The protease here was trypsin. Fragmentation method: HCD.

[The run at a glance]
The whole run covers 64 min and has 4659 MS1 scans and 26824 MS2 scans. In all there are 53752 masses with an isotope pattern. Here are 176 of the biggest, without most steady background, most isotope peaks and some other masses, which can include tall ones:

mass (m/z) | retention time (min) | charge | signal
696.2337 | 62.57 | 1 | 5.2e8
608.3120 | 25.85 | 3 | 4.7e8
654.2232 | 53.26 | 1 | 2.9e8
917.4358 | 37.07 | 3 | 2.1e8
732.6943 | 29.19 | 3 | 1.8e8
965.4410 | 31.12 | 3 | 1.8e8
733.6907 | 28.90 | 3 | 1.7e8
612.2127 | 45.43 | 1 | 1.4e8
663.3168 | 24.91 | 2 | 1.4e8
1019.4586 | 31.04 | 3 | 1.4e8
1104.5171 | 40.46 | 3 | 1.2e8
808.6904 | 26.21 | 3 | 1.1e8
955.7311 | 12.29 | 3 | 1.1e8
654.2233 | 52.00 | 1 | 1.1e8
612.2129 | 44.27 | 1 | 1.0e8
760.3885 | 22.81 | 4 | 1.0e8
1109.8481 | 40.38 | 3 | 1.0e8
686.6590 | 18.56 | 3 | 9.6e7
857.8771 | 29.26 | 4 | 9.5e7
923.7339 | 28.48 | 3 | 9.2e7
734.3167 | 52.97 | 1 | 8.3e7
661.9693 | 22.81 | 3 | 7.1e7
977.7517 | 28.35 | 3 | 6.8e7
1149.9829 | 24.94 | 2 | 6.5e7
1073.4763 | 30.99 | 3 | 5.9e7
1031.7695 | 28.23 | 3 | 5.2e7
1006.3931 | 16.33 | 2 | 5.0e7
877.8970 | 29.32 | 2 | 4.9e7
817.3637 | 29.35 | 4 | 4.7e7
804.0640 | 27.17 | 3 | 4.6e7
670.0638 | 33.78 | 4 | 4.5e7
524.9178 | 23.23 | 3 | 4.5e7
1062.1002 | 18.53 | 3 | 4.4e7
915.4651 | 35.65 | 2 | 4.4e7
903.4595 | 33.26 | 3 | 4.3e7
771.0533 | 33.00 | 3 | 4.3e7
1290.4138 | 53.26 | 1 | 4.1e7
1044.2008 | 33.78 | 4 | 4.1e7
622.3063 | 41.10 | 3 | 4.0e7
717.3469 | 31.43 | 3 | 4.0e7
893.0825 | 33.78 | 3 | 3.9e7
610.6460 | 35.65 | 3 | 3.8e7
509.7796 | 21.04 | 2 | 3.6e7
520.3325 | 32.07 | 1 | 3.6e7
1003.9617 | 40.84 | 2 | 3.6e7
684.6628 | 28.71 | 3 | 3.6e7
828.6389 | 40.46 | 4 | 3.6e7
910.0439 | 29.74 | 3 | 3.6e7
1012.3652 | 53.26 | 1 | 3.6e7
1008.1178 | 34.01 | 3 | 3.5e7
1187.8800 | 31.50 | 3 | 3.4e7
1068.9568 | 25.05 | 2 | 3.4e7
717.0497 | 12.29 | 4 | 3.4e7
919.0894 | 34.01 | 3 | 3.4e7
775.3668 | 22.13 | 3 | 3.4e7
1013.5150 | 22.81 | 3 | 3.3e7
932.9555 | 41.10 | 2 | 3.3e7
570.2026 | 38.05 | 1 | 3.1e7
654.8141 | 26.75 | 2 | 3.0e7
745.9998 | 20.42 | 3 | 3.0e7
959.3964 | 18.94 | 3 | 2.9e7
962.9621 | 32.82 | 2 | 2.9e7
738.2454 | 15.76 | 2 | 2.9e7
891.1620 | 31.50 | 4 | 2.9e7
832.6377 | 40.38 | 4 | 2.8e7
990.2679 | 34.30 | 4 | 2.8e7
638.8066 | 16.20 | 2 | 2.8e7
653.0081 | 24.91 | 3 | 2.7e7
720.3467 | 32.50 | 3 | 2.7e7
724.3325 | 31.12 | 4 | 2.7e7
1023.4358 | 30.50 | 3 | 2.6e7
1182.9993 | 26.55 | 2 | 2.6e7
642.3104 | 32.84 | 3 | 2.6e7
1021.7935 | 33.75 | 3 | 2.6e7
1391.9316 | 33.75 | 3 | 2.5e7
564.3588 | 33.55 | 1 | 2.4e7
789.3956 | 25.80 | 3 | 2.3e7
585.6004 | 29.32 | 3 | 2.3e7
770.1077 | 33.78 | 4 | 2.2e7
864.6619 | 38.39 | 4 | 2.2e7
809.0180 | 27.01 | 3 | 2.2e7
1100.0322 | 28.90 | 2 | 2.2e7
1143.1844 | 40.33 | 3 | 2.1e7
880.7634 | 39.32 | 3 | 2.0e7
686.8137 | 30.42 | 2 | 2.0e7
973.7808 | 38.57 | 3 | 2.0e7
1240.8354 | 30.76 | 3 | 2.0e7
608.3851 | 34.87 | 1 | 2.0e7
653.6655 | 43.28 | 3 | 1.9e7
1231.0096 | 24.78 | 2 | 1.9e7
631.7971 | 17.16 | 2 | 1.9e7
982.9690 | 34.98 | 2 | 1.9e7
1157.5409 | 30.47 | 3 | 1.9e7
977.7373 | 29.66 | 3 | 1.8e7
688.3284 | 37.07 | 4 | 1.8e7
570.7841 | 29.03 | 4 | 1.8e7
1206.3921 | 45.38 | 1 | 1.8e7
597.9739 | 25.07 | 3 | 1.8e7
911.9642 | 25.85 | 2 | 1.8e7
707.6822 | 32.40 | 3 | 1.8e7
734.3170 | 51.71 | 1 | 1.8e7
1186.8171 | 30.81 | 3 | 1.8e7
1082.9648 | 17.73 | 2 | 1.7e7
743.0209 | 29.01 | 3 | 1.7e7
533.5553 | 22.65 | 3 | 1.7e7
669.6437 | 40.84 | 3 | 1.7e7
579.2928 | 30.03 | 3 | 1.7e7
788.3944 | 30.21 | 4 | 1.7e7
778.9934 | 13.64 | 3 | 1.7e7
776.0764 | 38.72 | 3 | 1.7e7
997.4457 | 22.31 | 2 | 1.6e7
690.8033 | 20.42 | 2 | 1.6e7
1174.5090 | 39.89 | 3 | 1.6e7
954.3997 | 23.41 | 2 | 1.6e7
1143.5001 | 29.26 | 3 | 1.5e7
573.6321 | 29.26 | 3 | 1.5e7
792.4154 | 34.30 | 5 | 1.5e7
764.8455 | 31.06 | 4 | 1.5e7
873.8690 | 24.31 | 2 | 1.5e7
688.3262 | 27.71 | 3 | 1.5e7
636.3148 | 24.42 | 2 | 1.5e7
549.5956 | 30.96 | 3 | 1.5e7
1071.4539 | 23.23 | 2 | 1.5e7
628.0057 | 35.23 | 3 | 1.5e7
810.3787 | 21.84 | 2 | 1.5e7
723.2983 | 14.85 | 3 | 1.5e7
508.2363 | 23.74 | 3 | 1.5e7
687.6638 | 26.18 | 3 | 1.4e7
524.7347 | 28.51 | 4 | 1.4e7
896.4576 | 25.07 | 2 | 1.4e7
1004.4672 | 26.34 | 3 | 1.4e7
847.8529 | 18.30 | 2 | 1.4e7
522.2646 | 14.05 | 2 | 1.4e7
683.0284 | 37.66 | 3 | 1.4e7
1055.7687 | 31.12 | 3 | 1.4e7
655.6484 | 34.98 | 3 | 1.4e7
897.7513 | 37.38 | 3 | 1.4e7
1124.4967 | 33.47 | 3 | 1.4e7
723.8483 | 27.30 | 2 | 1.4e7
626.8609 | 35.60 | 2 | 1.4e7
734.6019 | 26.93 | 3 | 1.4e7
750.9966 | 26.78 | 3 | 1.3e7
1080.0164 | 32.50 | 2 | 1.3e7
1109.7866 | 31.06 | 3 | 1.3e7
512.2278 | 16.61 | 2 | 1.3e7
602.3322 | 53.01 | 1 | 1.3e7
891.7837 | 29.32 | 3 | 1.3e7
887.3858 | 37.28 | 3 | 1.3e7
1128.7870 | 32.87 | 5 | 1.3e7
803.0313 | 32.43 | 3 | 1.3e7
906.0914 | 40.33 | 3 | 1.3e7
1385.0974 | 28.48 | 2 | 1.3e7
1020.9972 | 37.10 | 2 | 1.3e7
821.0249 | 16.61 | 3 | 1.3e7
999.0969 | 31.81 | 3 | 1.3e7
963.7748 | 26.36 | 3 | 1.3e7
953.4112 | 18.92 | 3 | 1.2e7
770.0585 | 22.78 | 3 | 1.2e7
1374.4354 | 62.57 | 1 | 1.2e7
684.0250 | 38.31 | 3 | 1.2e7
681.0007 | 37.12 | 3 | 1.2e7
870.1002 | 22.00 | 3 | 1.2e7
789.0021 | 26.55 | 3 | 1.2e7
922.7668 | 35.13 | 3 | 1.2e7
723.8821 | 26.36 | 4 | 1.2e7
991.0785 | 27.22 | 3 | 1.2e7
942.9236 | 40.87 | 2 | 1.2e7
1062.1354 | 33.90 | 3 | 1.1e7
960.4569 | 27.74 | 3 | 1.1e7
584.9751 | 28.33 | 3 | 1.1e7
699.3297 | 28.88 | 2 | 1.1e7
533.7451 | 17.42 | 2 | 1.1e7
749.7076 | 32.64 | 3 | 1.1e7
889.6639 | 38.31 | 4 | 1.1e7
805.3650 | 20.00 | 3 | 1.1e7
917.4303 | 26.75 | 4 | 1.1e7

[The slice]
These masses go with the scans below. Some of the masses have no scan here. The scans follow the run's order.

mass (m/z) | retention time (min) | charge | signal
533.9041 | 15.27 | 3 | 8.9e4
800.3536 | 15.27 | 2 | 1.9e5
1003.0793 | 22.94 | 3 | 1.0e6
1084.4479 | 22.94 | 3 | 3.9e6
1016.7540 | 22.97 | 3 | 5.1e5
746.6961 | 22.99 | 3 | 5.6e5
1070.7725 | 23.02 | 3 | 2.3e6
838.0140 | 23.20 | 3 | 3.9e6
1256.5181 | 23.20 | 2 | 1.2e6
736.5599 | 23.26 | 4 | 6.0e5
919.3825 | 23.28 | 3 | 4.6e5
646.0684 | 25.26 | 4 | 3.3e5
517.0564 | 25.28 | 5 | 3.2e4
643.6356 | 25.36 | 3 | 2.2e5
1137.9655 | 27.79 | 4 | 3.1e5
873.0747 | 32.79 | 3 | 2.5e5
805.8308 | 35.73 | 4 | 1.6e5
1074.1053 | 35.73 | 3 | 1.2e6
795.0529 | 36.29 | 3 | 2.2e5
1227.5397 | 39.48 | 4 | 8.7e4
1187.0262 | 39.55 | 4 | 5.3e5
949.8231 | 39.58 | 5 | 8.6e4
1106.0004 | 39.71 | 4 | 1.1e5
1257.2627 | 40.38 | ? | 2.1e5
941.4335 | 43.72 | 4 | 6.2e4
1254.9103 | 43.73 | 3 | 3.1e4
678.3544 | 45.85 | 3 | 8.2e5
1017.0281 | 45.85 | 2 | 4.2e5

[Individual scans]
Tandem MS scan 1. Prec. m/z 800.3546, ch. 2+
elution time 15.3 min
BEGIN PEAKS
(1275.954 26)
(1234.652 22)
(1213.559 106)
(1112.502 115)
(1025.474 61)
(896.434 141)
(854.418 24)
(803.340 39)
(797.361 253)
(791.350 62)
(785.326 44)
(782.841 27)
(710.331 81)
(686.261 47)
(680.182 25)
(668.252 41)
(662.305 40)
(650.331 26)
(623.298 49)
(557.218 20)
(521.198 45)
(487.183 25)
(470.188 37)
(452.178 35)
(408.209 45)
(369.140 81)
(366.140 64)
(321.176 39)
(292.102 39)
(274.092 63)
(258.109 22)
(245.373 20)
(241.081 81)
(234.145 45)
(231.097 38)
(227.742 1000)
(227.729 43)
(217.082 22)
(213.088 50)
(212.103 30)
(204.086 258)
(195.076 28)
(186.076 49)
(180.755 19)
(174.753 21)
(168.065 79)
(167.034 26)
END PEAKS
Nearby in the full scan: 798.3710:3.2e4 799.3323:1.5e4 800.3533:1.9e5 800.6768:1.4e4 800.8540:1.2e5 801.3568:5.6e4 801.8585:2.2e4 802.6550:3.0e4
Interpretation: EEQTSEVSSSQSSSK (99%)
Matched peaks: 217.082 -> int. SE | 231.097 -> a2 | 234.145 -> y2 | 241.081 -> b2-H2O | 258.109 -> int. EQ | 321.176 -> y3 | 369.140 -> b3-H2O | 408.209 -> y4 | 470.188 -> b4-H2O | 557.218 -> b5-H2O | 623.298 -> y6 | 662.305 -> y13-H2O 2+ | 686.261 -> b6-H2O | 710.331 -> y7 | 785.326 -> b7-H2O | 791.350 -> parent-H2O 2+ | 797.361 -> y8 | 803.340 -> b7 | 896.434 -> y9 | 1025.474 -> y10 | 1112.502 -> y11 | 1213.559 -> y12

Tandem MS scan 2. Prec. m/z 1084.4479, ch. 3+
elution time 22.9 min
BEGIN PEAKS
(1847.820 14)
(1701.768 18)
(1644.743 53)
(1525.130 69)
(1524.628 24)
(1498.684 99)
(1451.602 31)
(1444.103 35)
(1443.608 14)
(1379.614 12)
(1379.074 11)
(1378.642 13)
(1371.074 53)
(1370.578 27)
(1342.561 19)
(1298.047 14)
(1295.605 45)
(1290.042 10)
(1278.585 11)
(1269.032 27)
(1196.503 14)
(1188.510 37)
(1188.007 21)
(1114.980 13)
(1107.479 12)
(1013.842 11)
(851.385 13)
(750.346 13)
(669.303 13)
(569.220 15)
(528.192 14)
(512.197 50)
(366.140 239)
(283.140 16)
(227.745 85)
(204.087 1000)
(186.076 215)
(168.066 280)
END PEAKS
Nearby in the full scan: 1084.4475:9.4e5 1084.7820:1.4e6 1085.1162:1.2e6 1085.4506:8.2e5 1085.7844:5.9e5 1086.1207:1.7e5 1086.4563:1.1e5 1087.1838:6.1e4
Interpretation: unknown

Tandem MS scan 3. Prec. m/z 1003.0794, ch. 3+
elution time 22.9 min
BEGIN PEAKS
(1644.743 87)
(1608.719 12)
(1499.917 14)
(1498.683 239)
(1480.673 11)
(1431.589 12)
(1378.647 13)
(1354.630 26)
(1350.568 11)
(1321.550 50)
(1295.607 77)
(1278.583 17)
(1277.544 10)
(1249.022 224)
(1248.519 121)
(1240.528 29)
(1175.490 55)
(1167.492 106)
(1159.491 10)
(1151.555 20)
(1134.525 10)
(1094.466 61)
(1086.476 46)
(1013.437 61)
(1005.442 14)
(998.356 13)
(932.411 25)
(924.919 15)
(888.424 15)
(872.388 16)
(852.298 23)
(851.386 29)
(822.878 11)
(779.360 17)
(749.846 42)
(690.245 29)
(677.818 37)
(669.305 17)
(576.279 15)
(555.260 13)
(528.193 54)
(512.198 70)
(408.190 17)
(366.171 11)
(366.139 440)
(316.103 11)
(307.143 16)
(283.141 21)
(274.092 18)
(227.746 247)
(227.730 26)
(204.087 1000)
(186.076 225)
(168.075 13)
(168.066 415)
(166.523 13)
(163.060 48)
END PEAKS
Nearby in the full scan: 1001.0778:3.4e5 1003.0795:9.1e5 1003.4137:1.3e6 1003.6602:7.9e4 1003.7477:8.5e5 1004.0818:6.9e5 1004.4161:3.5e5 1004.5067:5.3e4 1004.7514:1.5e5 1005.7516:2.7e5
Interpretation: GSPGQTVNFTC(+57.02)K plus an N-glycan near 1712 Da; its composition is open (90%)
Matched peaks: 168.066 -> oxonium HexNAc-2H2O | 186.076 -> oxonium HexNAc-H2O | 204.087 -> oxonium HexNAc | 283.141 -> int. PGQ | 307.143 -> y2 | 366.139 -> oxonium HexHexNAc | 408.190 -> y3 | 512.198 -> oxonium HexHexNAcFuc | 528.193 -> oxonium Hex2HexNAc | 555.260 -> y4 | 576.279 -> y10 2+ | 669.305 -> y5 | 749.846 -> Y1 2+ | 822.878 -> Y1+Fuc 2+ | 851.386 -> Y2 2+ | 888.424 -> b9 | 932.411 -> Y3 2+ | 1013.437 -> Y4 2+ | 1094.466 -> Y5 2+ | 1134.525 -> y10-NH3 | 1151.555 -> y10 | 1295.607 -> Y0 | 1498.683 -> Y1 | 1644.743 -> Y1+Fuc

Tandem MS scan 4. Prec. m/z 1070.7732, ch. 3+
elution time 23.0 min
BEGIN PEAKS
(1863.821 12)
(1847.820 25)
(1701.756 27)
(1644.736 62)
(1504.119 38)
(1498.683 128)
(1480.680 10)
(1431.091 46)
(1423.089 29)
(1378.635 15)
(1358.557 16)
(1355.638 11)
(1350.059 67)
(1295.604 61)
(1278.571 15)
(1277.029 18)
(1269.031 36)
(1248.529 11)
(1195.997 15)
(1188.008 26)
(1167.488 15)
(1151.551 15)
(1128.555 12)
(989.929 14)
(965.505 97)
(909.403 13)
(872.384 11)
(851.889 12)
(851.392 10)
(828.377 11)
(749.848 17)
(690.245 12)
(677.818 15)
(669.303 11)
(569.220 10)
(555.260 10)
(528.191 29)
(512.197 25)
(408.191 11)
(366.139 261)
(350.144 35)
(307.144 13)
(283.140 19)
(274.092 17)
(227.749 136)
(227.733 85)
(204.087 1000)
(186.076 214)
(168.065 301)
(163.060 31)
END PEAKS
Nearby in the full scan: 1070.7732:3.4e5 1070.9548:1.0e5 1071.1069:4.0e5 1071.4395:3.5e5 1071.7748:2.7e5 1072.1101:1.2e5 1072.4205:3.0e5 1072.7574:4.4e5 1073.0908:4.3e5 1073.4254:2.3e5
Interpretation: GSPGQTVNFTC(+57.02)K carrying about 1915 Da of N-glycan of unsettled composition (90%)
Matched peaks: 168.065 -> oxonium HexNAc-2H2O | 186.076 -> oxonium HexNAc-H2O | 204.087 -> oxonium HexNAc | 283.140 -> int. PGQ | 307.144 -> y2 | 366.139 -> oxonium HexHexNAc | 408.191 -> y3 | 512.197 -> oxonium HexHexNAcFuc | 528.191 -> oxonium Hex2HexNAc | 555.260 -> y4 | 669.303 -> y5 | 749.848 -> Y1 2+ | 1151.551 -> y10 | 1295.604 -> Y0 | 1498.683 -> Y1 | 1644.736 -> Y1+Fuc | 1701.756 -> Y2 | 1847.820 -> Y2+Fuc | 1863.821 -> Y3

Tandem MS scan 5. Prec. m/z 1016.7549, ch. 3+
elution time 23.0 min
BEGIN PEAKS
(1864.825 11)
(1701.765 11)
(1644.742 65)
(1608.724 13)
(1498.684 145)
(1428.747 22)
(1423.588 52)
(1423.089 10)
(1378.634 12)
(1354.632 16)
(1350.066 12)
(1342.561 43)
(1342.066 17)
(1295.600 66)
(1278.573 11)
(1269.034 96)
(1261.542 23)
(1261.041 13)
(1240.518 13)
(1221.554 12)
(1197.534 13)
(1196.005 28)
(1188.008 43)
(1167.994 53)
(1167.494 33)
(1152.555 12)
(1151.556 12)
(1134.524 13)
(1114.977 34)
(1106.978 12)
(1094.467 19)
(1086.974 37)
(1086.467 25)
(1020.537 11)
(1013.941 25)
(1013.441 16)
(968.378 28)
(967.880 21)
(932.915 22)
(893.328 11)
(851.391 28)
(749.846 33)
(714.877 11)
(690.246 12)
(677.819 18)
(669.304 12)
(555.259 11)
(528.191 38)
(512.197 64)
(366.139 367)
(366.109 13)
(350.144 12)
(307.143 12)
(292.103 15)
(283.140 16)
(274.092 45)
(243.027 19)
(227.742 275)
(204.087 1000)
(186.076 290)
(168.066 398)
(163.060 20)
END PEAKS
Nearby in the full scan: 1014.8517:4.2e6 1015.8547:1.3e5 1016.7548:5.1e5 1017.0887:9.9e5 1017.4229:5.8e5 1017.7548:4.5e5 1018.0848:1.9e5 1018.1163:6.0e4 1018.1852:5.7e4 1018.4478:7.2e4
Interpretation: GSPGQTVNFTC(+57.02)K carrying about 1753 Da of N-glycan of unsettled composition (90%)
Matched peaks: 168.066 -> oxonium HexNAc-2H2O | 186.076 -> oxonium HexNAc-H2O | 204.087 -> oxonium HexNAc | 283.140 -> int. PGQ | 307.143 -> y2 | 366.139 -> oxonium HexHexNAc | 512.197 -> oxonium HexHexNAcFuc | 528.191 -> oxonium Hex2HexNAc | 555.259 -> y4 | 669.304 -> y5 | 749.846 -> Y1 2+ | 851.391 -> y7-H2O | 1013.441 -> Y4 2+ | 1013.941 -> Y4 2+ iso1 | 1094.467 -> Y5 2+ | 1134.524 -> y10-NH3 | 1151.556 -> y10 | 1152.555 -> y10 iso1 | 1221.554 -> y11-NH3 | 1295.600 -> Y0 | 1498.684 -> Y1 | 1644.742 -> Y1+Fuc | 1701.765 -> Y2

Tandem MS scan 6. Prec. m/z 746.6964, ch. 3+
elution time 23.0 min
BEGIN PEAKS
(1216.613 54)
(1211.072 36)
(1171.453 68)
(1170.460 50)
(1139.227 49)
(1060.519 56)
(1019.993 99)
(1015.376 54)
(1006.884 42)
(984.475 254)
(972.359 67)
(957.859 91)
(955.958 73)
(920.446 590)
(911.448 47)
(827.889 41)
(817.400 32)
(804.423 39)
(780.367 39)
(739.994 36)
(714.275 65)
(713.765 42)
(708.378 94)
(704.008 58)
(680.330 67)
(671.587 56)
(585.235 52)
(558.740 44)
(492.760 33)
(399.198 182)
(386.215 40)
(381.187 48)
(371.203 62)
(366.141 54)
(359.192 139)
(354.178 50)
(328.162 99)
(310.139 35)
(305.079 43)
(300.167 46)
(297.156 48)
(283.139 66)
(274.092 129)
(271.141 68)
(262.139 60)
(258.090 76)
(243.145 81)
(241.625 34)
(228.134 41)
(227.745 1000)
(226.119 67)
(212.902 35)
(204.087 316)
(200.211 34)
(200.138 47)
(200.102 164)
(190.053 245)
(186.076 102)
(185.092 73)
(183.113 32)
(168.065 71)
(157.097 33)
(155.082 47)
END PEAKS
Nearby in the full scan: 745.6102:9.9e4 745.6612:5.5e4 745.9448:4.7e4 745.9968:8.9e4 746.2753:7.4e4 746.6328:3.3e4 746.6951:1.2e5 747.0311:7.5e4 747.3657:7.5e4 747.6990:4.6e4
Interpretation: GAAAGAPSSSGAHGVSGVVSGGSAPDK (90%)
Matched peaks: 200.102 -> b3 | 226.119 -> int. GAP | 243.145 -> a4 | 262.139 -> y2 | 271.141 -> b4 | 297.156 -> int. AGAP | 300.167 -> a5 | 328.162 -> b5 | 359.192 -> y3 | 371.203 -> a6 | 381.187 -> b6-H2O | 399.198 -> b6 | 680.330 -> y24 3+ | 704.008 -> y25 3+ | 817.400 -> y9 | 911.448 -> y21-H2O 2+ | 920.446 -> y21 2+ | 955.958 -> y22 2+ | 984.475 -> y23 2+ | 1019.993 -> y24 2+ | 1060.519 -> y12 | 1216.613 -> y14

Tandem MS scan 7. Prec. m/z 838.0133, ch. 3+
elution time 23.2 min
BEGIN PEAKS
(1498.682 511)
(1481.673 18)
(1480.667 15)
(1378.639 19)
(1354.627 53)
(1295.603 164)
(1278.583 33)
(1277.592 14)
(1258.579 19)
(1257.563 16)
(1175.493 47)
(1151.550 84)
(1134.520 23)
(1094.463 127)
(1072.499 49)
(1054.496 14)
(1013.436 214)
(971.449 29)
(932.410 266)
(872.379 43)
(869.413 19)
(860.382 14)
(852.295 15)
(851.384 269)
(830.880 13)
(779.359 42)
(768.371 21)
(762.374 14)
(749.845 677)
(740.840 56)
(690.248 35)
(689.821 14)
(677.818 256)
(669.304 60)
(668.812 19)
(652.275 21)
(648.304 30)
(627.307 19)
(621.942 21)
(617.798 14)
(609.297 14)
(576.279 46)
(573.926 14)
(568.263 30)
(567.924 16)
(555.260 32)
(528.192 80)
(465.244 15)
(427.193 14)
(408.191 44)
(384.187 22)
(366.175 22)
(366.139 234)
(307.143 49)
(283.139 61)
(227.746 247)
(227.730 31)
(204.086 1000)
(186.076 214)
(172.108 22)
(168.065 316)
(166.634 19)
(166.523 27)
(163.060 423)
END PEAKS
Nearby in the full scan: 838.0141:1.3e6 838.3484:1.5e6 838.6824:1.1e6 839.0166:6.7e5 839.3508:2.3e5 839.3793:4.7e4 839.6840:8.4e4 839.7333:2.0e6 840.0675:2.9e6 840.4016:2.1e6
Interpretation: GSPGQTVN(+1216.42)FTC(+57.02)K (90%)
Matched peaks: 168.065 -> oxonium HexNAc-2H2O | 186.076 -> oxonium HexNAc-H2O | 204.086 -> oxonium HexNAc | 283.139 -> int. PGQ | 307.143 -> y2 | 366.139 -> oxonium HexHexNAc | 384.187 -> int. PGQT | 408.191 -> y3 | 427.193 -> b5 | 528.192 -> oxonium Hex2HexNAc | 555.260 -> y4 | 567.924 -> Y2 3+ | 568.263 -> Y2 3+ iso1 | 576.279 -> y10 2+ | 609.297 -> b7-H2O | 621.942 -> Y3 3+ | 627.307 -> b7 | 648.304 -> Y0 2+ | 652.275 -> y5-NH3 | 669.304 -> y5 | 749.845 -> Y1 2+ | 768.371 -> y6 | 851.384 -> Y2 2+ | 869.413 -> y7 | 932.410 -> Y3 2+ | 971.449 -> b10-H2O | 1013.436 -> Y4 2+ | 1054.496 -> y9 | 1094.463 -> Y5 2+ | 1134.520 -> y10-NH3 | 1151.550 -> y10 | 1295.603 -> Y0 | 1498.682 -> Y1

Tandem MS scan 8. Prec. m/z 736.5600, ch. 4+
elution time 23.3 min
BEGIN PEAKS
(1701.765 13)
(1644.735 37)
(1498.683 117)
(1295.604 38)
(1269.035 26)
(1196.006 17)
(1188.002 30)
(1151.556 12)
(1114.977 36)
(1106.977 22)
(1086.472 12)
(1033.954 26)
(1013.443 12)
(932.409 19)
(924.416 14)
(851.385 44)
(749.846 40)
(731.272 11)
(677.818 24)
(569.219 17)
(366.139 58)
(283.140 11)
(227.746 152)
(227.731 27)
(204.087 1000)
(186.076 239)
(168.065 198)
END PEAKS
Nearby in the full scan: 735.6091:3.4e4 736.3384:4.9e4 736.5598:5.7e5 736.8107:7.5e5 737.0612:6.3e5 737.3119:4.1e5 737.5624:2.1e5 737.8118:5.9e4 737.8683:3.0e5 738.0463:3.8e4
Interpretation: unassigned

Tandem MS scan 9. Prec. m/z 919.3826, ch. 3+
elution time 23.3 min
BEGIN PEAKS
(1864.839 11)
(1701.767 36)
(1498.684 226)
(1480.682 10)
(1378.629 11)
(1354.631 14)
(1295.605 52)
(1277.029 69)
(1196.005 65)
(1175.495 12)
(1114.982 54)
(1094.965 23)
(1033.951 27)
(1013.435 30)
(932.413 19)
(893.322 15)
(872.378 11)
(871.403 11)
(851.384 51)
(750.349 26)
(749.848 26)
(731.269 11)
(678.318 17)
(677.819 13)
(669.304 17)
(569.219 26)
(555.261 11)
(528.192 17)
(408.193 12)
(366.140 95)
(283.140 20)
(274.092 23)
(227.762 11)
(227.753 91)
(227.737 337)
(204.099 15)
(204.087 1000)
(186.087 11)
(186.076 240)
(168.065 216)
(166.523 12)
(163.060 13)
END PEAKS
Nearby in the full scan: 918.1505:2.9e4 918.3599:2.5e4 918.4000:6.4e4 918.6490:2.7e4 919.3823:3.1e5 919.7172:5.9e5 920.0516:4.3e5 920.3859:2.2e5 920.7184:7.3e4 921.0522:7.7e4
Interpretation: GSPGQTVN(+1460.53)FTC(+57.02)K (90%)
Matched peaks: 168.065 -> oxonium HexNAc-2H2O | 186.076 -> oxonium HexNAc-H2O | 186.087 -> int. GQ | 204.087 -> oxonium HexNAc | 283.140 -> int. PGQ | 366.140 -> oxonium HexHexNAc | 408.193 -> y3 | 528.192 -> oxonium Hex2HexNAc | 555.261 -> y4 | 669.304 -> y5 | 749.848 -> Y1 2+ | 750.349 -> y6-H2O | 851.384 -> Y2 2+ | 871.403 -> b9-NH3 | 932.413 -> Y3 2+ | 1013.435 -> Y4 2+ | 1295.605 -> Y0 | 1498.684 -> Y1 | 1701.767 -> Y2

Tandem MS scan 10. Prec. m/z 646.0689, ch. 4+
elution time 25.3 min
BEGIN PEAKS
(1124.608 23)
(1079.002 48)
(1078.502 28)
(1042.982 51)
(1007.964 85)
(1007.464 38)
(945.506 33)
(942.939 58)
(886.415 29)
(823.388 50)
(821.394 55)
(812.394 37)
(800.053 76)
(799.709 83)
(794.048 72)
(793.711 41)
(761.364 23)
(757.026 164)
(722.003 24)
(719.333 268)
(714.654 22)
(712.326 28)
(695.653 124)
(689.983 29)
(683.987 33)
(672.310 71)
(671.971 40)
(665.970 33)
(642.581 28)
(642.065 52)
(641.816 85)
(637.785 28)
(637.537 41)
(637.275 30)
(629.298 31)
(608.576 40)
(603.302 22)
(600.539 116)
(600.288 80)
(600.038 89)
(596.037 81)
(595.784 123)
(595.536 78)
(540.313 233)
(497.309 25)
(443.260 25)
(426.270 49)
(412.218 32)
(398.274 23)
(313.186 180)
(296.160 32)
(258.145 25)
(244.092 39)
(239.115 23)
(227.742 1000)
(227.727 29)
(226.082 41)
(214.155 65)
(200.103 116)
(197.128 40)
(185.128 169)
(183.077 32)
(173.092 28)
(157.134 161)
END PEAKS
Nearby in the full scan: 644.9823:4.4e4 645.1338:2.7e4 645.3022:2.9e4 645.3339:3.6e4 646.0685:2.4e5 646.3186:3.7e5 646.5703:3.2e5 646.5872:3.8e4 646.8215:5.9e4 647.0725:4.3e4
Interpretation: LAQIAAENEEDEHSVNYKPPAQK (99%)
Matched peaks: 157.134 -> a2 | 185.128 -> b2 | 200.103 -> int. AQ | 226.082 -> int. EN-H2O | 244.092 -> int. EN | 258.145 -> y2-NH3 | 296.160 -> b3-NH3 | 313.186 -> b3 | 398.274 -> a4 | 426.270 -> b4 | 443.260 -> y4 | 497.309 -> b5 | 540.313 -> y5 | 600.038 -> y21 4+ | 600.288 -> y21 4+ iso1 | 600.539 -> y21 4+ iso2 | 641.816 -> parent-NH3 4+ | 642.065 -> parent-NH3 4+ iso1 | 671.971 -> y17 3+ | 672.310 -> y17 3+ iso1 | 695.653 -> y18 3+ | 719.333 -> y19 3+ | 757.026 -> y20 3+ | 799.709 -> y21 3+ | 812.394 -> b22 3+ | 821.394 -> y14 2+ | 823.388 -> y22 3+ | 942.939 -> y16 2+ | 945.506 -> y8 | 1007.464 -> y17 2+ | 1007.964 -> y17 2+ iso1 | 1042.982 -> y18 2+ | 1078.502 -> y19 2+ | 1079.002 -> y19 2+ iso1

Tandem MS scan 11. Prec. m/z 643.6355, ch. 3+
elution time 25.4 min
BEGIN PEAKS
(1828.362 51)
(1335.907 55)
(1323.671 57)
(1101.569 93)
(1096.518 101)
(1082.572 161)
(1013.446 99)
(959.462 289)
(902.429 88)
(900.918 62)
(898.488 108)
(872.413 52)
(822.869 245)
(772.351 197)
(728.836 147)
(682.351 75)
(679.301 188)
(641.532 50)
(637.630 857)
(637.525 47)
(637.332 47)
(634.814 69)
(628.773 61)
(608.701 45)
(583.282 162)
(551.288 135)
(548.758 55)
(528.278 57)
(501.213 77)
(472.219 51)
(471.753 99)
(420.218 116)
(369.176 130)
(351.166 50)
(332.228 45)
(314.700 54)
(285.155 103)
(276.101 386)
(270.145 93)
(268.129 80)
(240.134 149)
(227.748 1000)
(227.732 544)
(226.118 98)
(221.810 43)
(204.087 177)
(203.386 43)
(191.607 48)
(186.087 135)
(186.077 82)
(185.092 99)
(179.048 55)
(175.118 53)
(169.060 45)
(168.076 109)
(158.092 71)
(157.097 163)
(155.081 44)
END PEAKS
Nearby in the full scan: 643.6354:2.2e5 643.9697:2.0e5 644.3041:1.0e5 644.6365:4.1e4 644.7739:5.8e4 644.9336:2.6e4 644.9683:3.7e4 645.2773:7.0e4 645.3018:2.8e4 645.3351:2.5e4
Interpretation: QGVTSVTC(+57.02)HGGYVYSTGR (99%)
Matched peaks: 157.097 -> int. GV | 158.092 -> a2 | 168.076 -> b2-H2O | 169.060 -> b2-NH3 | 175.118 -> y1 | 186.087 -> b2 | 268.129 -> b3-NH3 | 285.155 -> b3 | 369.176 -> b4-NH3 | 420.218 -> y4 | 548.758 -> y10 2+ | 583.282 -> y5 | 628.773 -> y11 2+ | 637.630 -> parent-H2O 3+ | 679.301 -> y12 2+ | 682.351 -> y6 | 728.836 -> y13 2+ | 772.351 -> y14 2+ | 822.869 -> y15 2+ | 872.413 -> y16 2+ | 900.918 -> y17 2+ | 902.429 -> y8 | 959.462 -> y9 | 1096.518 -> y10

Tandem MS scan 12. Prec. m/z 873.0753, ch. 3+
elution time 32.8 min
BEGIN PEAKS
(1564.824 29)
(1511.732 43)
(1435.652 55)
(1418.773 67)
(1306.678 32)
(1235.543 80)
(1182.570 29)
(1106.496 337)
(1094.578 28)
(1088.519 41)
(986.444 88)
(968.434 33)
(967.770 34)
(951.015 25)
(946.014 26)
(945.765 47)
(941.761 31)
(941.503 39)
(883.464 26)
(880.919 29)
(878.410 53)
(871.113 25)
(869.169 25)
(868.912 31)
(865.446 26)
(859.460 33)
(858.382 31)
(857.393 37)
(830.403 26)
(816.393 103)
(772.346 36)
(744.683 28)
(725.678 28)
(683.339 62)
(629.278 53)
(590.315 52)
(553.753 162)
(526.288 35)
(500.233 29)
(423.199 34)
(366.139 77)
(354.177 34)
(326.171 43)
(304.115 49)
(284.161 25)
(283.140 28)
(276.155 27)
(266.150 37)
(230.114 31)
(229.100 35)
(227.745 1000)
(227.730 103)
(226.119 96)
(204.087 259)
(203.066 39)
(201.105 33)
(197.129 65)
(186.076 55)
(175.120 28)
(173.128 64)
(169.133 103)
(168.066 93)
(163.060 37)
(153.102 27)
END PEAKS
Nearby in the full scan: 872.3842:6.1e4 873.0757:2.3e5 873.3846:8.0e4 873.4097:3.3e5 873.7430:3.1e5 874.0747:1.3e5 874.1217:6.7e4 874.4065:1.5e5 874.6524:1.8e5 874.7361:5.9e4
Interpretation: SDTPVETQQPVSIEPMC(+57.02)QGSGLEK (99%)
Matched peaks: 203.066 -> b2 | 266.150 -> int. PVS-H2O | 276.155 -> y2 | 284.161 -> int. PVS | 304.115 -> b3 | 326.171 -> int. PVE | 354.177 -> int. QQP | 500.233 -> b5 | 526.288 -> int. PVSIE | 553.753 -> y10 2+ | 590.315 -> y6 | 629.278 -> b6 | 683.339 -> int. PVETQQ | 816.393 -> y15 2+ | 858.382 -> b8 | 878.410 -> y8 | 968.434 -> b9-H2O | 986.444 -> b9 | 1106.496 -> y10 | 1182.570 -> b11 | 1235.543 -> y11 | 1435.652 -> y13 | 1511.732 -> b14

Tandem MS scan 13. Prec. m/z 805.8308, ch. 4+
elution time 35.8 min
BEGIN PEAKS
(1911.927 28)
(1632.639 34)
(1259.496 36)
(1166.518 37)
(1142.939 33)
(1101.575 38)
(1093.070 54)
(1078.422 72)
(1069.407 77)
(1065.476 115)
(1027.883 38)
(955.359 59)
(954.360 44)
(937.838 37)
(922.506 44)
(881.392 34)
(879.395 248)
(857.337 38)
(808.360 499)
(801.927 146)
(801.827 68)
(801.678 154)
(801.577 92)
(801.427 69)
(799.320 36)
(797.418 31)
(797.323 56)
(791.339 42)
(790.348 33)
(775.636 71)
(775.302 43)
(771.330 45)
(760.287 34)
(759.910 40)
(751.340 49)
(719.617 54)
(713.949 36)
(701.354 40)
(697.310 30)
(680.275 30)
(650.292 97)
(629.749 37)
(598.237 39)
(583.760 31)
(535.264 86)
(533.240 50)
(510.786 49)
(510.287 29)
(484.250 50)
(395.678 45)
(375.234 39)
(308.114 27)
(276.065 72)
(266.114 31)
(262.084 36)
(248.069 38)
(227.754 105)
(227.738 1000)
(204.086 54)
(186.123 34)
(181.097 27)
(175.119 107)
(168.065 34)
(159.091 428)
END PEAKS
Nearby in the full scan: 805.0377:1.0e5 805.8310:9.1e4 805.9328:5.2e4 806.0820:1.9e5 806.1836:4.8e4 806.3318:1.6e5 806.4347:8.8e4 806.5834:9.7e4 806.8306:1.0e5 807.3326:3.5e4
Interpretation: VC(+57.02)SGHGVC(+57.02)SNEATC(+57.02)IC(+57.02)DFTWAGTDC(+57.02)SIR (99%)
Matched peaks: 159.091 -> imm. W | 175.119 -> y1 | 248.069 -> int. C(+57.02)S | 262.084 -> int. TC(+57.02) | 276.065 -> int. C(+57.02)D | 375.234 -> y3 | 395.678 -> y7-H2O 2+ | 533.240 -> y9 2+ | 535.264 -> y4 | 583.760 -> y10 2+ | 598.237 -> b6 | 629.749 -> b12 2+ | 650.292 -> y5 | 680.275 -> b13 2+ | 697.310 -> b7 | 751.340 -> y6 | 760.287 -> b14 2+ | 790.348 -> y7-H2O | 791.339 -> y7-NH3 | 801.577 -> parent-NH3 4+ | 801.827 -> parent-NH3 4+ iso1 | 808.360 -> y7 | 857.337 -> b8 | 879.395 -> y8 | 954.360 -> b17 2+ | 1027.883 -> b18 2+ | 1065.476 -> y9 | 1069.407 -> b19-H2O 2+ | 1078.422 -> b19 2+ | 1166.518 -> y10 | 1632.639 -> b15

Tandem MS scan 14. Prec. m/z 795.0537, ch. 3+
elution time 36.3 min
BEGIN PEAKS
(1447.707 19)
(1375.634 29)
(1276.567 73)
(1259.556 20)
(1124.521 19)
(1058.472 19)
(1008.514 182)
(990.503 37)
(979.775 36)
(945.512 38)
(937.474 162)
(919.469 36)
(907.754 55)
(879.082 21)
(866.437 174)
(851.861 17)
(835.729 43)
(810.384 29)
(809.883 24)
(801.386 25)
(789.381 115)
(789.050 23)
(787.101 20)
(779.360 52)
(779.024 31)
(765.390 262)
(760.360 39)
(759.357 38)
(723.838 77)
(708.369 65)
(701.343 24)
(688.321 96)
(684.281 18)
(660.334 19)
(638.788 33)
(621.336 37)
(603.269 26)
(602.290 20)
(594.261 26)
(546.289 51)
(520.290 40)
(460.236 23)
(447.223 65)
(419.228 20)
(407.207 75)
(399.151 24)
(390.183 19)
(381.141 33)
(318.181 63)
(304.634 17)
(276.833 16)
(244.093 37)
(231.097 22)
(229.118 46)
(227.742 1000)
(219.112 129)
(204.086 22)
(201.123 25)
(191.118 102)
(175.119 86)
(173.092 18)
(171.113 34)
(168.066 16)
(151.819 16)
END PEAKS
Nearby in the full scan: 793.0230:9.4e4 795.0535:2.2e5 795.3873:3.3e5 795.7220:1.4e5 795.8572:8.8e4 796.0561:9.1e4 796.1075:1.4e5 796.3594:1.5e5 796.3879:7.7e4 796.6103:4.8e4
Interpretation: AFVEVNEEGTEAVAATGSTITMR (99%)
Matched peaks: 171.113 -> int. AV | 173.092 -> int. AT | 175.119 -> y1 | 191.118 -> a2 | 201.123 -> int. VE-CO | 219.112 -> b2 | 229.118 -> int. VE | 231.097 -> int. TE | 244.093 -> int. NE | 318.181 -> b3 | 390.183 -> y3-NH3 | 407.207 -> y3 | 419.228 -> a4 | 447.223 -> b4 | 460.236 -> y9-H2O 2+ | 520.290 -> y4 | 546.289 -> b5 | 621.336 -> y5 | 660.334 -> b6 | 708.369 -> y6 | 765.390 -> y7 | 789.050 -> parent-H2O 3+ | 789.381 -> b7 | 866.437 -> y8 | 919.469 -> y9-H2O | 937.474 -> y9 | 990.503 -> y10-H2O | 1008.514 -> y10 | 1058.472 -> b10-H2O | 1276.567 -> b12 | 1375.634 -> b13 | 1447.707 -> y15-H2O

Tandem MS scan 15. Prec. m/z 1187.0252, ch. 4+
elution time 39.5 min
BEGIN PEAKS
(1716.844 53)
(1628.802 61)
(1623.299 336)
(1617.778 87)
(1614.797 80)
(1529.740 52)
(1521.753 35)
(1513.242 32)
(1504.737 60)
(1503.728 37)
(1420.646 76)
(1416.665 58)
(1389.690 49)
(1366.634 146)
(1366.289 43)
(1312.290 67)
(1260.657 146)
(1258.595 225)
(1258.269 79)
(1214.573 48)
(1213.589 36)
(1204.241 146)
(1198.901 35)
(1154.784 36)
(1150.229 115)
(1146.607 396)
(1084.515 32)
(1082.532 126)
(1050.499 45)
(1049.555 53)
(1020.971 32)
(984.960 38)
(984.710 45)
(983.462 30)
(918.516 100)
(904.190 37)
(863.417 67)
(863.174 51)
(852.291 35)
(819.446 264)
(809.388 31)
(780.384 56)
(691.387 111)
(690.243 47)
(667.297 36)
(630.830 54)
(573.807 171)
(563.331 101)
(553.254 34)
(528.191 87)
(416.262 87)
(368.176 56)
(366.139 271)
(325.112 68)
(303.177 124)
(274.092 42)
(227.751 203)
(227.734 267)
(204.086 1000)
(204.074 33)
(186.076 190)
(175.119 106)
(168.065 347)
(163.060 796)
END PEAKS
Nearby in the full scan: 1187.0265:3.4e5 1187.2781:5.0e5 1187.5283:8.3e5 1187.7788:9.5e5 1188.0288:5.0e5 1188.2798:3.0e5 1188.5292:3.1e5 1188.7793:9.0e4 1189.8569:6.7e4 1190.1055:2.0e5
Interpretation: VMHGGAN(+1702.58)ITGFQIVNNENPMVQQFIQR (90%)
Matched peaks: 168.065 -> oxonium HexNAc-2H2O | 175.119 -> y1 | 186.076 -> oxonium HexNAc-H2O | 204.086 -> oxonium HexNAc | 303.177 -> y2 | 366.139 -> oxonium HexHexNAc | 368.176 -> b3 | 416.262 -> y3 | 528.191 -> oxonium Hex2HexNAc | 553.254 -> b6 | 563.331 -> y4 | 573.807 -> y9 2+ | 630.830 -> y10 2+ | 667.297 -> b7 | 691.387 -> y5 | 780.384 -> b8 | 809.388 -> y13 2+ | 819.446 -> y6 | 863.417 -> b9-H2O | 918.516 -> y7 | 1049.555 -> y8 | 1082.532 -> Y1 3+ | 1146.607 -> y9 | 1150.229 -> Y2 3+ | 1204.241 -> Y3 3+ | 1258.269 -> Y4 3+ | 1258.595 -> Y4 3+ iso1 | 1260.657 -> y10 | 1389.690 -> y11 | 1503.728 -> y12 | 1504.737 -> y12 iso1 | 1521.753 -> b15-H2O | 1617.778 -> y13 | 1623.299 -> Y1 2+ | 1716.844 -> y14

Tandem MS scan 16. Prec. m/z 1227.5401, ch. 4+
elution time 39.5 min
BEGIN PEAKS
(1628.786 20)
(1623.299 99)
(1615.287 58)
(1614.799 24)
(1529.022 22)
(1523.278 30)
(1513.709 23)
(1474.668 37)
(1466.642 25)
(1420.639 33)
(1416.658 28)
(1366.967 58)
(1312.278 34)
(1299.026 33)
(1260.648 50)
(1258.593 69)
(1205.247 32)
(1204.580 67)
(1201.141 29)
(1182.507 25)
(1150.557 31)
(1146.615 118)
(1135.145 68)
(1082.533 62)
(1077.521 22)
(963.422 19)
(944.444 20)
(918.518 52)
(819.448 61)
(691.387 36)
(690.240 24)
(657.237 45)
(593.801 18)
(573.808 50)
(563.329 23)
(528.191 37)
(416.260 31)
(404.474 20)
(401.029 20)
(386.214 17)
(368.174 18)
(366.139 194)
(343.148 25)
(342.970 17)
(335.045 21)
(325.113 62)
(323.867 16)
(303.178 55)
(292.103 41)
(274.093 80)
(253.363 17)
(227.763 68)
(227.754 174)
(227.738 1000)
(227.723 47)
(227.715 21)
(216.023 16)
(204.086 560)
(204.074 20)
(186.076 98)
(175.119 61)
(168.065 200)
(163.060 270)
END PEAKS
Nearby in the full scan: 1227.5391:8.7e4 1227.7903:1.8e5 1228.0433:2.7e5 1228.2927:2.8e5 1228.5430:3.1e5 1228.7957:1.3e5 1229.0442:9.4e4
Interpretation: VMHGGANITGFQIVNNENPMVQQFIQR plus an N-glycan near 1865 Da; its composition is open (90%)
Matched peaks: 168.065 -> oxonium HexNAc-2H2O | 175.119 -> y1 | 186.076 -> oxonium HexNAc-H2O | 204.086 -> oxonium HexNAc | 303.178 -> y2 | 366.139 -> oxonium HexHexNAc | 368.174 -> b3 | 416.260 -> y3 | 528.191 -> oxonium Hex2HexNAc | 563.329 -> y4 | 573.808 -> y9 2+ | 691.387 -> y5 | 819.448 -> y6 | 918.518 -> y7 | 1082.533 -> Y1 3+ | 1146.615 -> y9 | 1260.648 -> y10 | 1312.278 -> Y5 3+ | 1623.299 -> Y1 2+

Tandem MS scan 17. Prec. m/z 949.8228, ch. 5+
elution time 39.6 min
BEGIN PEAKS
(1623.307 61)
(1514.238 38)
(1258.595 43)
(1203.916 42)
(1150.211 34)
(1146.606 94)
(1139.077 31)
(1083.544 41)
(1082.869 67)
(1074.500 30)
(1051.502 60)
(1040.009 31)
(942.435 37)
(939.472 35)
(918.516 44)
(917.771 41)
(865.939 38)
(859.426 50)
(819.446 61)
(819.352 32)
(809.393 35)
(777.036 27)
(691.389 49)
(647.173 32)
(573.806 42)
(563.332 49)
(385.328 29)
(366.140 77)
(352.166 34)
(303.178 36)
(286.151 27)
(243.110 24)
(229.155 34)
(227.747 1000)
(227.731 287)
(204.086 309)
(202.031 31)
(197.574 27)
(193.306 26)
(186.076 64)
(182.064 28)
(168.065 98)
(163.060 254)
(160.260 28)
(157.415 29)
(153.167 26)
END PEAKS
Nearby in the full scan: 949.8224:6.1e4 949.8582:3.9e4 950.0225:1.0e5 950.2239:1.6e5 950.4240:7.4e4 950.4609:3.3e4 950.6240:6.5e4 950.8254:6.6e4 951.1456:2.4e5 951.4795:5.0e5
Interpretation: no reliable match

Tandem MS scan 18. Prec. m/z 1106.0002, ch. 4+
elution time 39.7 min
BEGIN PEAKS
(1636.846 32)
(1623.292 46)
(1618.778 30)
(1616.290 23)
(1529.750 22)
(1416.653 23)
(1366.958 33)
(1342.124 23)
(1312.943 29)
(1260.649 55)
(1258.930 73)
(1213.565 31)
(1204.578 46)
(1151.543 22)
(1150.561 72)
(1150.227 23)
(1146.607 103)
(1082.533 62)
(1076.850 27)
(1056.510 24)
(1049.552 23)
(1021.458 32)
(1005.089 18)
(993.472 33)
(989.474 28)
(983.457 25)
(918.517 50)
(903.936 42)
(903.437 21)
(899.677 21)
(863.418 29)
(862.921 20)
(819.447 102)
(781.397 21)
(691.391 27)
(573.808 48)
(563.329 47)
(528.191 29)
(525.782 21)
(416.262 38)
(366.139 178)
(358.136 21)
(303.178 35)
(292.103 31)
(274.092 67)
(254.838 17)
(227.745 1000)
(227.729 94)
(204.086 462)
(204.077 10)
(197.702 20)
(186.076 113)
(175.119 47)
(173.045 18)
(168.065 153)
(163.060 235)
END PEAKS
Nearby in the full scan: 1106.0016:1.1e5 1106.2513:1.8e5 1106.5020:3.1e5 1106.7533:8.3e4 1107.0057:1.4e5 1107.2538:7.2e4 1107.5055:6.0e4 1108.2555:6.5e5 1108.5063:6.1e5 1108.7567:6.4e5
Interpretation: VMHGGANITGFQIVNNENPMVQQFIQR with an N-glycan of about 1378 Da, composition not settled (90%)
Matched peaks: 168.065 -> oxonium HexNAc-2H2O | 175.119 -> y1 | 186.076 -> oxonium HexNAc-H2O | 204.086 -> oxonium HexNAc | 303.178 -> y2 | 358.136 -> int. NNE | 366.139 -> oxonium HexHexNAc | 416.262 -> y3 | 528.191 -> oxonium Hex2HexNAc | 563.329 -> y4 | 573.808 -> y9 2+ | 691.391 -> y5 | 819.447 -> y6 | 862.921 -> Y2 4+ | 863.418 -> b9-H2O | 903.437 -> Y3 4+ | 918.517 -> y7 | 1049.552 -> y8 | 1082.533 -> Y1 3+ | 1146.607 -> y9 | 1150.227 -> Y2 3+ | 1150.561 -> Y2 3+ iso1 | 1260.649 -> y10 | 1623.292 -> Y1 2+

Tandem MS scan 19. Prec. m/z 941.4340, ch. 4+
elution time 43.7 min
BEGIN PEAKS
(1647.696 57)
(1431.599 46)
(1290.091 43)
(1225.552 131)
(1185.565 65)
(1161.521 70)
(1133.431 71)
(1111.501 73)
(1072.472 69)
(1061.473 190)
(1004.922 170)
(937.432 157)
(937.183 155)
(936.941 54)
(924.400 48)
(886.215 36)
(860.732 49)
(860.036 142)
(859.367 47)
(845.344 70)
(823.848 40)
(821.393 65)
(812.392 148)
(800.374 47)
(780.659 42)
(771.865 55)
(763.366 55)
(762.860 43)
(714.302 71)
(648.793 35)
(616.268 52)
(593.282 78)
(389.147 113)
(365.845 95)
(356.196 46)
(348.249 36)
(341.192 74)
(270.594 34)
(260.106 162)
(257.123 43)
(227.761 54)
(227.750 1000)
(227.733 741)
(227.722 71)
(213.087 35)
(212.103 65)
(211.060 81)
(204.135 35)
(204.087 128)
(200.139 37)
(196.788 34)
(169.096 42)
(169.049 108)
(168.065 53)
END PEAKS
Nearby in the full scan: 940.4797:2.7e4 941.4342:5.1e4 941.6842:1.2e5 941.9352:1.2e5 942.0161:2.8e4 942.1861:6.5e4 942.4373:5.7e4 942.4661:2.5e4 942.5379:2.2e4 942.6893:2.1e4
Interpretation: MQELNNDINLQQTVIYQASQALNC(+57.02)C(+57.02)VDEEHGK (99%)
Matched peaks: 204.135 -> y2 | 260.106 -> b2 | 341.192 -> y3 | 389.147 -> b3 | 616.268 -> b5 | 714.302 -> y6 | 823.848 -> y14 2+ | 845.344 -> b7 | 859.367 -> y15 2+ | 936.941 -> parent-H2O 4+ | 937.183 -> parent-NH3 4+ | 937.432 -> parent-NH3 4+ iso1 | 1004.922 -> y17 2+ | 1061.473 -> y18 2+ | 1072.472 -> b9 | 1133.431 -> y9 | 1161.521 -> y20 2+ | 1185.565 -> b10 | 1225.552 -> y21 2+ | 1431.599 -> y12

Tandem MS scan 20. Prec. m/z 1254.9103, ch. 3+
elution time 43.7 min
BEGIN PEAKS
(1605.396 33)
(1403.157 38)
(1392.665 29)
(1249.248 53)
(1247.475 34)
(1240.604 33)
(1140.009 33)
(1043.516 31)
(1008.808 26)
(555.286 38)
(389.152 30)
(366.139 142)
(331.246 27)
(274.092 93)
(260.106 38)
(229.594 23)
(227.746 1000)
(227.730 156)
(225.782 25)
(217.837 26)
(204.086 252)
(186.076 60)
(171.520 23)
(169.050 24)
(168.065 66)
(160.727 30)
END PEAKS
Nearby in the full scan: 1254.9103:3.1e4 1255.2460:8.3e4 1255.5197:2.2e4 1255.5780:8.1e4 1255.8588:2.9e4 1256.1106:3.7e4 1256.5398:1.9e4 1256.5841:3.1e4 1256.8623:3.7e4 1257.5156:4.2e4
Interpretation: MQELNNDINLQQTVIYQASQALNC(+57.02)C(+57.02)VDEEHGK (60%)
Matched peaks: 260.106 -> b2 | 389.152 -> b3 | 1247.475 -> y10 | 1249.248 -> parent-NH3 3+ | 1403.157 -> y24 2+

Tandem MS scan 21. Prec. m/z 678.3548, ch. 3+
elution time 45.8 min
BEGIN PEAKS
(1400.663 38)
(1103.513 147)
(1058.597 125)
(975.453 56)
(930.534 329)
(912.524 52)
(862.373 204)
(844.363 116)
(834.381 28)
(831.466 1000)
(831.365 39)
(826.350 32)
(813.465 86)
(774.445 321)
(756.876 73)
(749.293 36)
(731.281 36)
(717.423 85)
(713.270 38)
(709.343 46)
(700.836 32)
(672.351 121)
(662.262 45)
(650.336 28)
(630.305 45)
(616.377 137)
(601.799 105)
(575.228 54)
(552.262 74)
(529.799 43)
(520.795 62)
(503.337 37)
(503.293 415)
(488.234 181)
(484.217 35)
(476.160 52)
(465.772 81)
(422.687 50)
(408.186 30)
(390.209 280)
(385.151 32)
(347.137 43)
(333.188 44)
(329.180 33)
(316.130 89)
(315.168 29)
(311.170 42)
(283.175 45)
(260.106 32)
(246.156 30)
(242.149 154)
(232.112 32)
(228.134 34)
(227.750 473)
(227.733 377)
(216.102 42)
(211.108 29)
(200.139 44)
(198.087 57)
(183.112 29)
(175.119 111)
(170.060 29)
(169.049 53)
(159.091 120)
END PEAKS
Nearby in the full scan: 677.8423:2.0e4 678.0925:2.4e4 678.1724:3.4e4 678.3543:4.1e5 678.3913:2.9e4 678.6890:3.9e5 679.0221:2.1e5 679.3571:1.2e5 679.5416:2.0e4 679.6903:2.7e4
Interpretation: WEC(+57.02)VSSILQVGGTIIGSAR (99%)
Matched peaks: 159.091 -> imm. W | 175.119 -> y1 | 200.139 -> int. QV-CO | 228.134 -> int. QV | 232.112 -> int. C(+57.02)V-CO | 242.149 -> int. LQ | 246.156 -> y2 | 260.106 -> int. C(+57.02)V | 315.168 -> int. VGGT | 316.130 -> b2 | 329.180 -> int. GGTI | 333.188 -> y3 | 347.137 -> int. C(+57.02)VS | 390.209 -> y4 | 465.772 -> y10 2+ | 476.160 -> b3 | 503.293 -> y5 | 520.795 -> y11-H2O 2+ | 529.799 -> y11 2+ | 575.228 -> b4 | 616.377 -> y6 | 662.262 -> b5 | 672.351 -> parent-H2O 3+ | 717.423 -> y7 | 731.281 -> b6-H2O | 749.293 -> b6 | 774.445 -> y8 | 813.465 -> y9-H2O | 831.466 -> y9 | 834.381 -> a7 | 844.363 -> b7-H2O | 862.373 -> b7 | 912.524 -> y10-H2O | 930.534 -> y10 | 975.453 -> b8 | 1058.597 -> y11 | 1103.513 -> b9 | 1400.663 -> b13-NH3

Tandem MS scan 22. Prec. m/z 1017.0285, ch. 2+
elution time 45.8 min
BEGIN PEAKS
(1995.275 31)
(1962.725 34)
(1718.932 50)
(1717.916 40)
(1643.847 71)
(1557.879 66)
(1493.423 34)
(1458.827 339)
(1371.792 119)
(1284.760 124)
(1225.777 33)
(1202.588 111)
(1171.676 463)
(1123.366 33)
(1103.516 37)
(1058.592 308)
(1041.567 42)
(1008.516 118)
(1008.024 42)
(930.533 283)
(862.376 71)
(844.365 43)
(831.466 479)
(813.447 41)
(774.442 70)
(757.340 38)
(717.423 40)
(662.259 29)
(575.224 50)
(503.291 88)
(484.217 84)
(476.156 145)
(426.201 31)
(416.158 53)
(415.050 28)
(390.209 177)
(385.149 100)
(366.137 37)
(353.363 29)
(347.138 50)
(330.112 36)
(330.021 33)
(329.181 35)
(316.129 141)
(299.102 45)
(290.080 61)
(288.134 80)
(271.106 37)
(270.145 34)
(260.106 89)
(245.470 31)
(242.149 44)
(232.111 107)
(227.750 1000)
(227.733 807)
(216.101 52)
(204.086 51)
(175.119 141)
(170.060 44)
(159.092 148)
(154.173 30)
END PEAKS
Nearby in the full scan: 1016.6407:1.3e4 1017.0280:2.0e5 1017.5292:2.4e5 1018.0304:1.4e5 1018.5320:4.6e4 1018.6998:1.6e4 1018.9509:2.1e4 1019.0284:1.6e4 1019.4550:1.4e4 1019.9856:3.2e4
Same neutral mass as scan 21, in a different charge state and at about the same time. Shared peaks include that scan's y1, y4, y5, y7, y8, y9, y10 and y11.
Interpretation: WEC(+57.02)VSSILQVGGTIIGSAR (99%)
Matched peaks: 159.092 -> imm. W | 175.119 -> y1 | 232.111 -> int. C(+57.02)V-CO | 242.149 -> int. LQ | 260.106 -> int. C(+57.02)V | 288.134 -> a2 | 290.080 -> int. EC(+57.02) | 316.129 -> b2 | 329.181 -> int. GGTI | 347.138 -> int. C(+57.02)VS | 390.209 -> y4 | 476.156 -> b3 | 503.291 -> y5 | 575.224 -> b4 | 662.259 -> b5 | 717.423 -> y7 | 774.442 -> y8 | 813.447 -> y9-H2O | 831.466 -> y9 | 844.365 -> b7-H2O | 862.376 -> b7 | 930.533 -> y10 | 1008.024 -> parent-H2O 2+ | 1008.516 -> parent-NH3 2+ | 1041.567 -> y11-NH3 | 1058.592 -> y11 | 1103.516 -> b9 | 1171.676 -> y12 | 1202.588 -> b10 | 1284.760 -> y13 | 1371.792 -> y14 | 1458.827 -> y15 | 1557.879 -> y16 | 1643.847 -> b15 | 1717.916 -> y17 | 1718.932 -> y17 iso1

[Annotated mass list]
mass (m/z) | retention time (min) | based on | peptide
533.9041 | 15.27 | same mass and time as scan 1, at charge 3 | EEQTSEVSSSQSSSK
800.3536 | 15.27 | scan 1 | EEQTSEVSSSQSSSK
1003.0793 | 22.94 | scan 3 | GSPGQTVNFTC(+57.02)K plus an N-glycan near 1712 Da; its composition is open
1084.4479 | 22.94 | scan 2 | not assigned
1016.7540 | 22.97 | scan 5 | GSPGQTVNFTC(+57.02)K, glycosylated (about 1753 Da of glycan, composition uncertain)
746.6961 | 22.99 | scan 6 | GAAAGAPSSSGAHGVSGVVSGGSAPDK
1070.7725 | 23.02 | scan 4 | GSPGQTVNFTC(+57.02)K with an N-glycan of about 1915 Da, composition not settled
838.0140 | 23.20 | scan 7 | GSPGQTVN(+1216.42)FTC(+57.02)K
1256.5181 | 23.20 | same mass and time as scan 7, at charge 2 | GSPGQTVN(+1216.42)FTC(+57.02)K
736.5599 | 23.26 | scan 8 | not assigned
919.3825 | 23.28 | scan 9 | GSPGQTVN(+1460.53)FTC(+57.02)K
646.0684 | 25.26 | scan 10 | LAQIAAENEEDEHSVNYKPPAQK
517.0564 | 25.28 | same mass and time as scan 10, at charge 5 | LAQIAAENEEDEHSVNYKPPAQK
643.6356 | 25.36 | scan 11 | QGVTSVTC(+57.02)HGGYVYSTGR
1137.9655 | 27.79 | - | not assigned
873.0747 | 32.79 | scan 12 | SDTPVETQQPVSIEPMC(+57.02)QGSGLEK
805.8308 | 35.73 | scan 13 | VC(+57.02)SGHGVC(+57.02)SNEATC(+57.02)IC(+57.02)DFTWAGTDC(+57.02)SIR
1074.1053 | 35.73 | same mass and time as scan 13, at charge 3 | VC(+57.02)SGHGVC(+57.02)SNEATC(+57.02)IC(+57.02)DFTWAGTDC(+57.02)SIR
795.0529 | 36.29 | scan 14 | AFVEVNEEGTEAVAATGSTITMR
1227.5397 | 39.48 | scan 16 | VMHGGANITGFQIVNNENPMVQQFIQR plus an N-glycan near 1865 Da; its composition is open
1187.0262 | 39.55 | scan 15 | VMHGGAN(+1702.58)ITGFQIVNNENPMVQQFIQR
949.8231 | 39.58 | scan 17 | not assigned
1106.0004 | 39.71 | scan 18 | VMHGGANITGFQIVNNENPMVQQFIQR carrying about 1378 Da of N-glycan of unsettled composition
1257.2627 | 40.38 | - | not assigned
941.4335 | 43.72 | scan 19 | MQELNNDINLQQTVIYQASQALNC(+57.02)C(+57.02)VDEEHGK
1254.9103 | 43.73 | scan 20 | MQELNNDINLQQTVIYQASQALNC(+57.02)C(+57.02)VDEEHGK (uncertain)
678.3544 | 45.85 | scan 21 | WEC(+57.02)VSSILQVGGTIIGSAR
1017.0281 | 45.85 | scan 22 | WEC(+57.02)VSSILQVGGTIIGSAR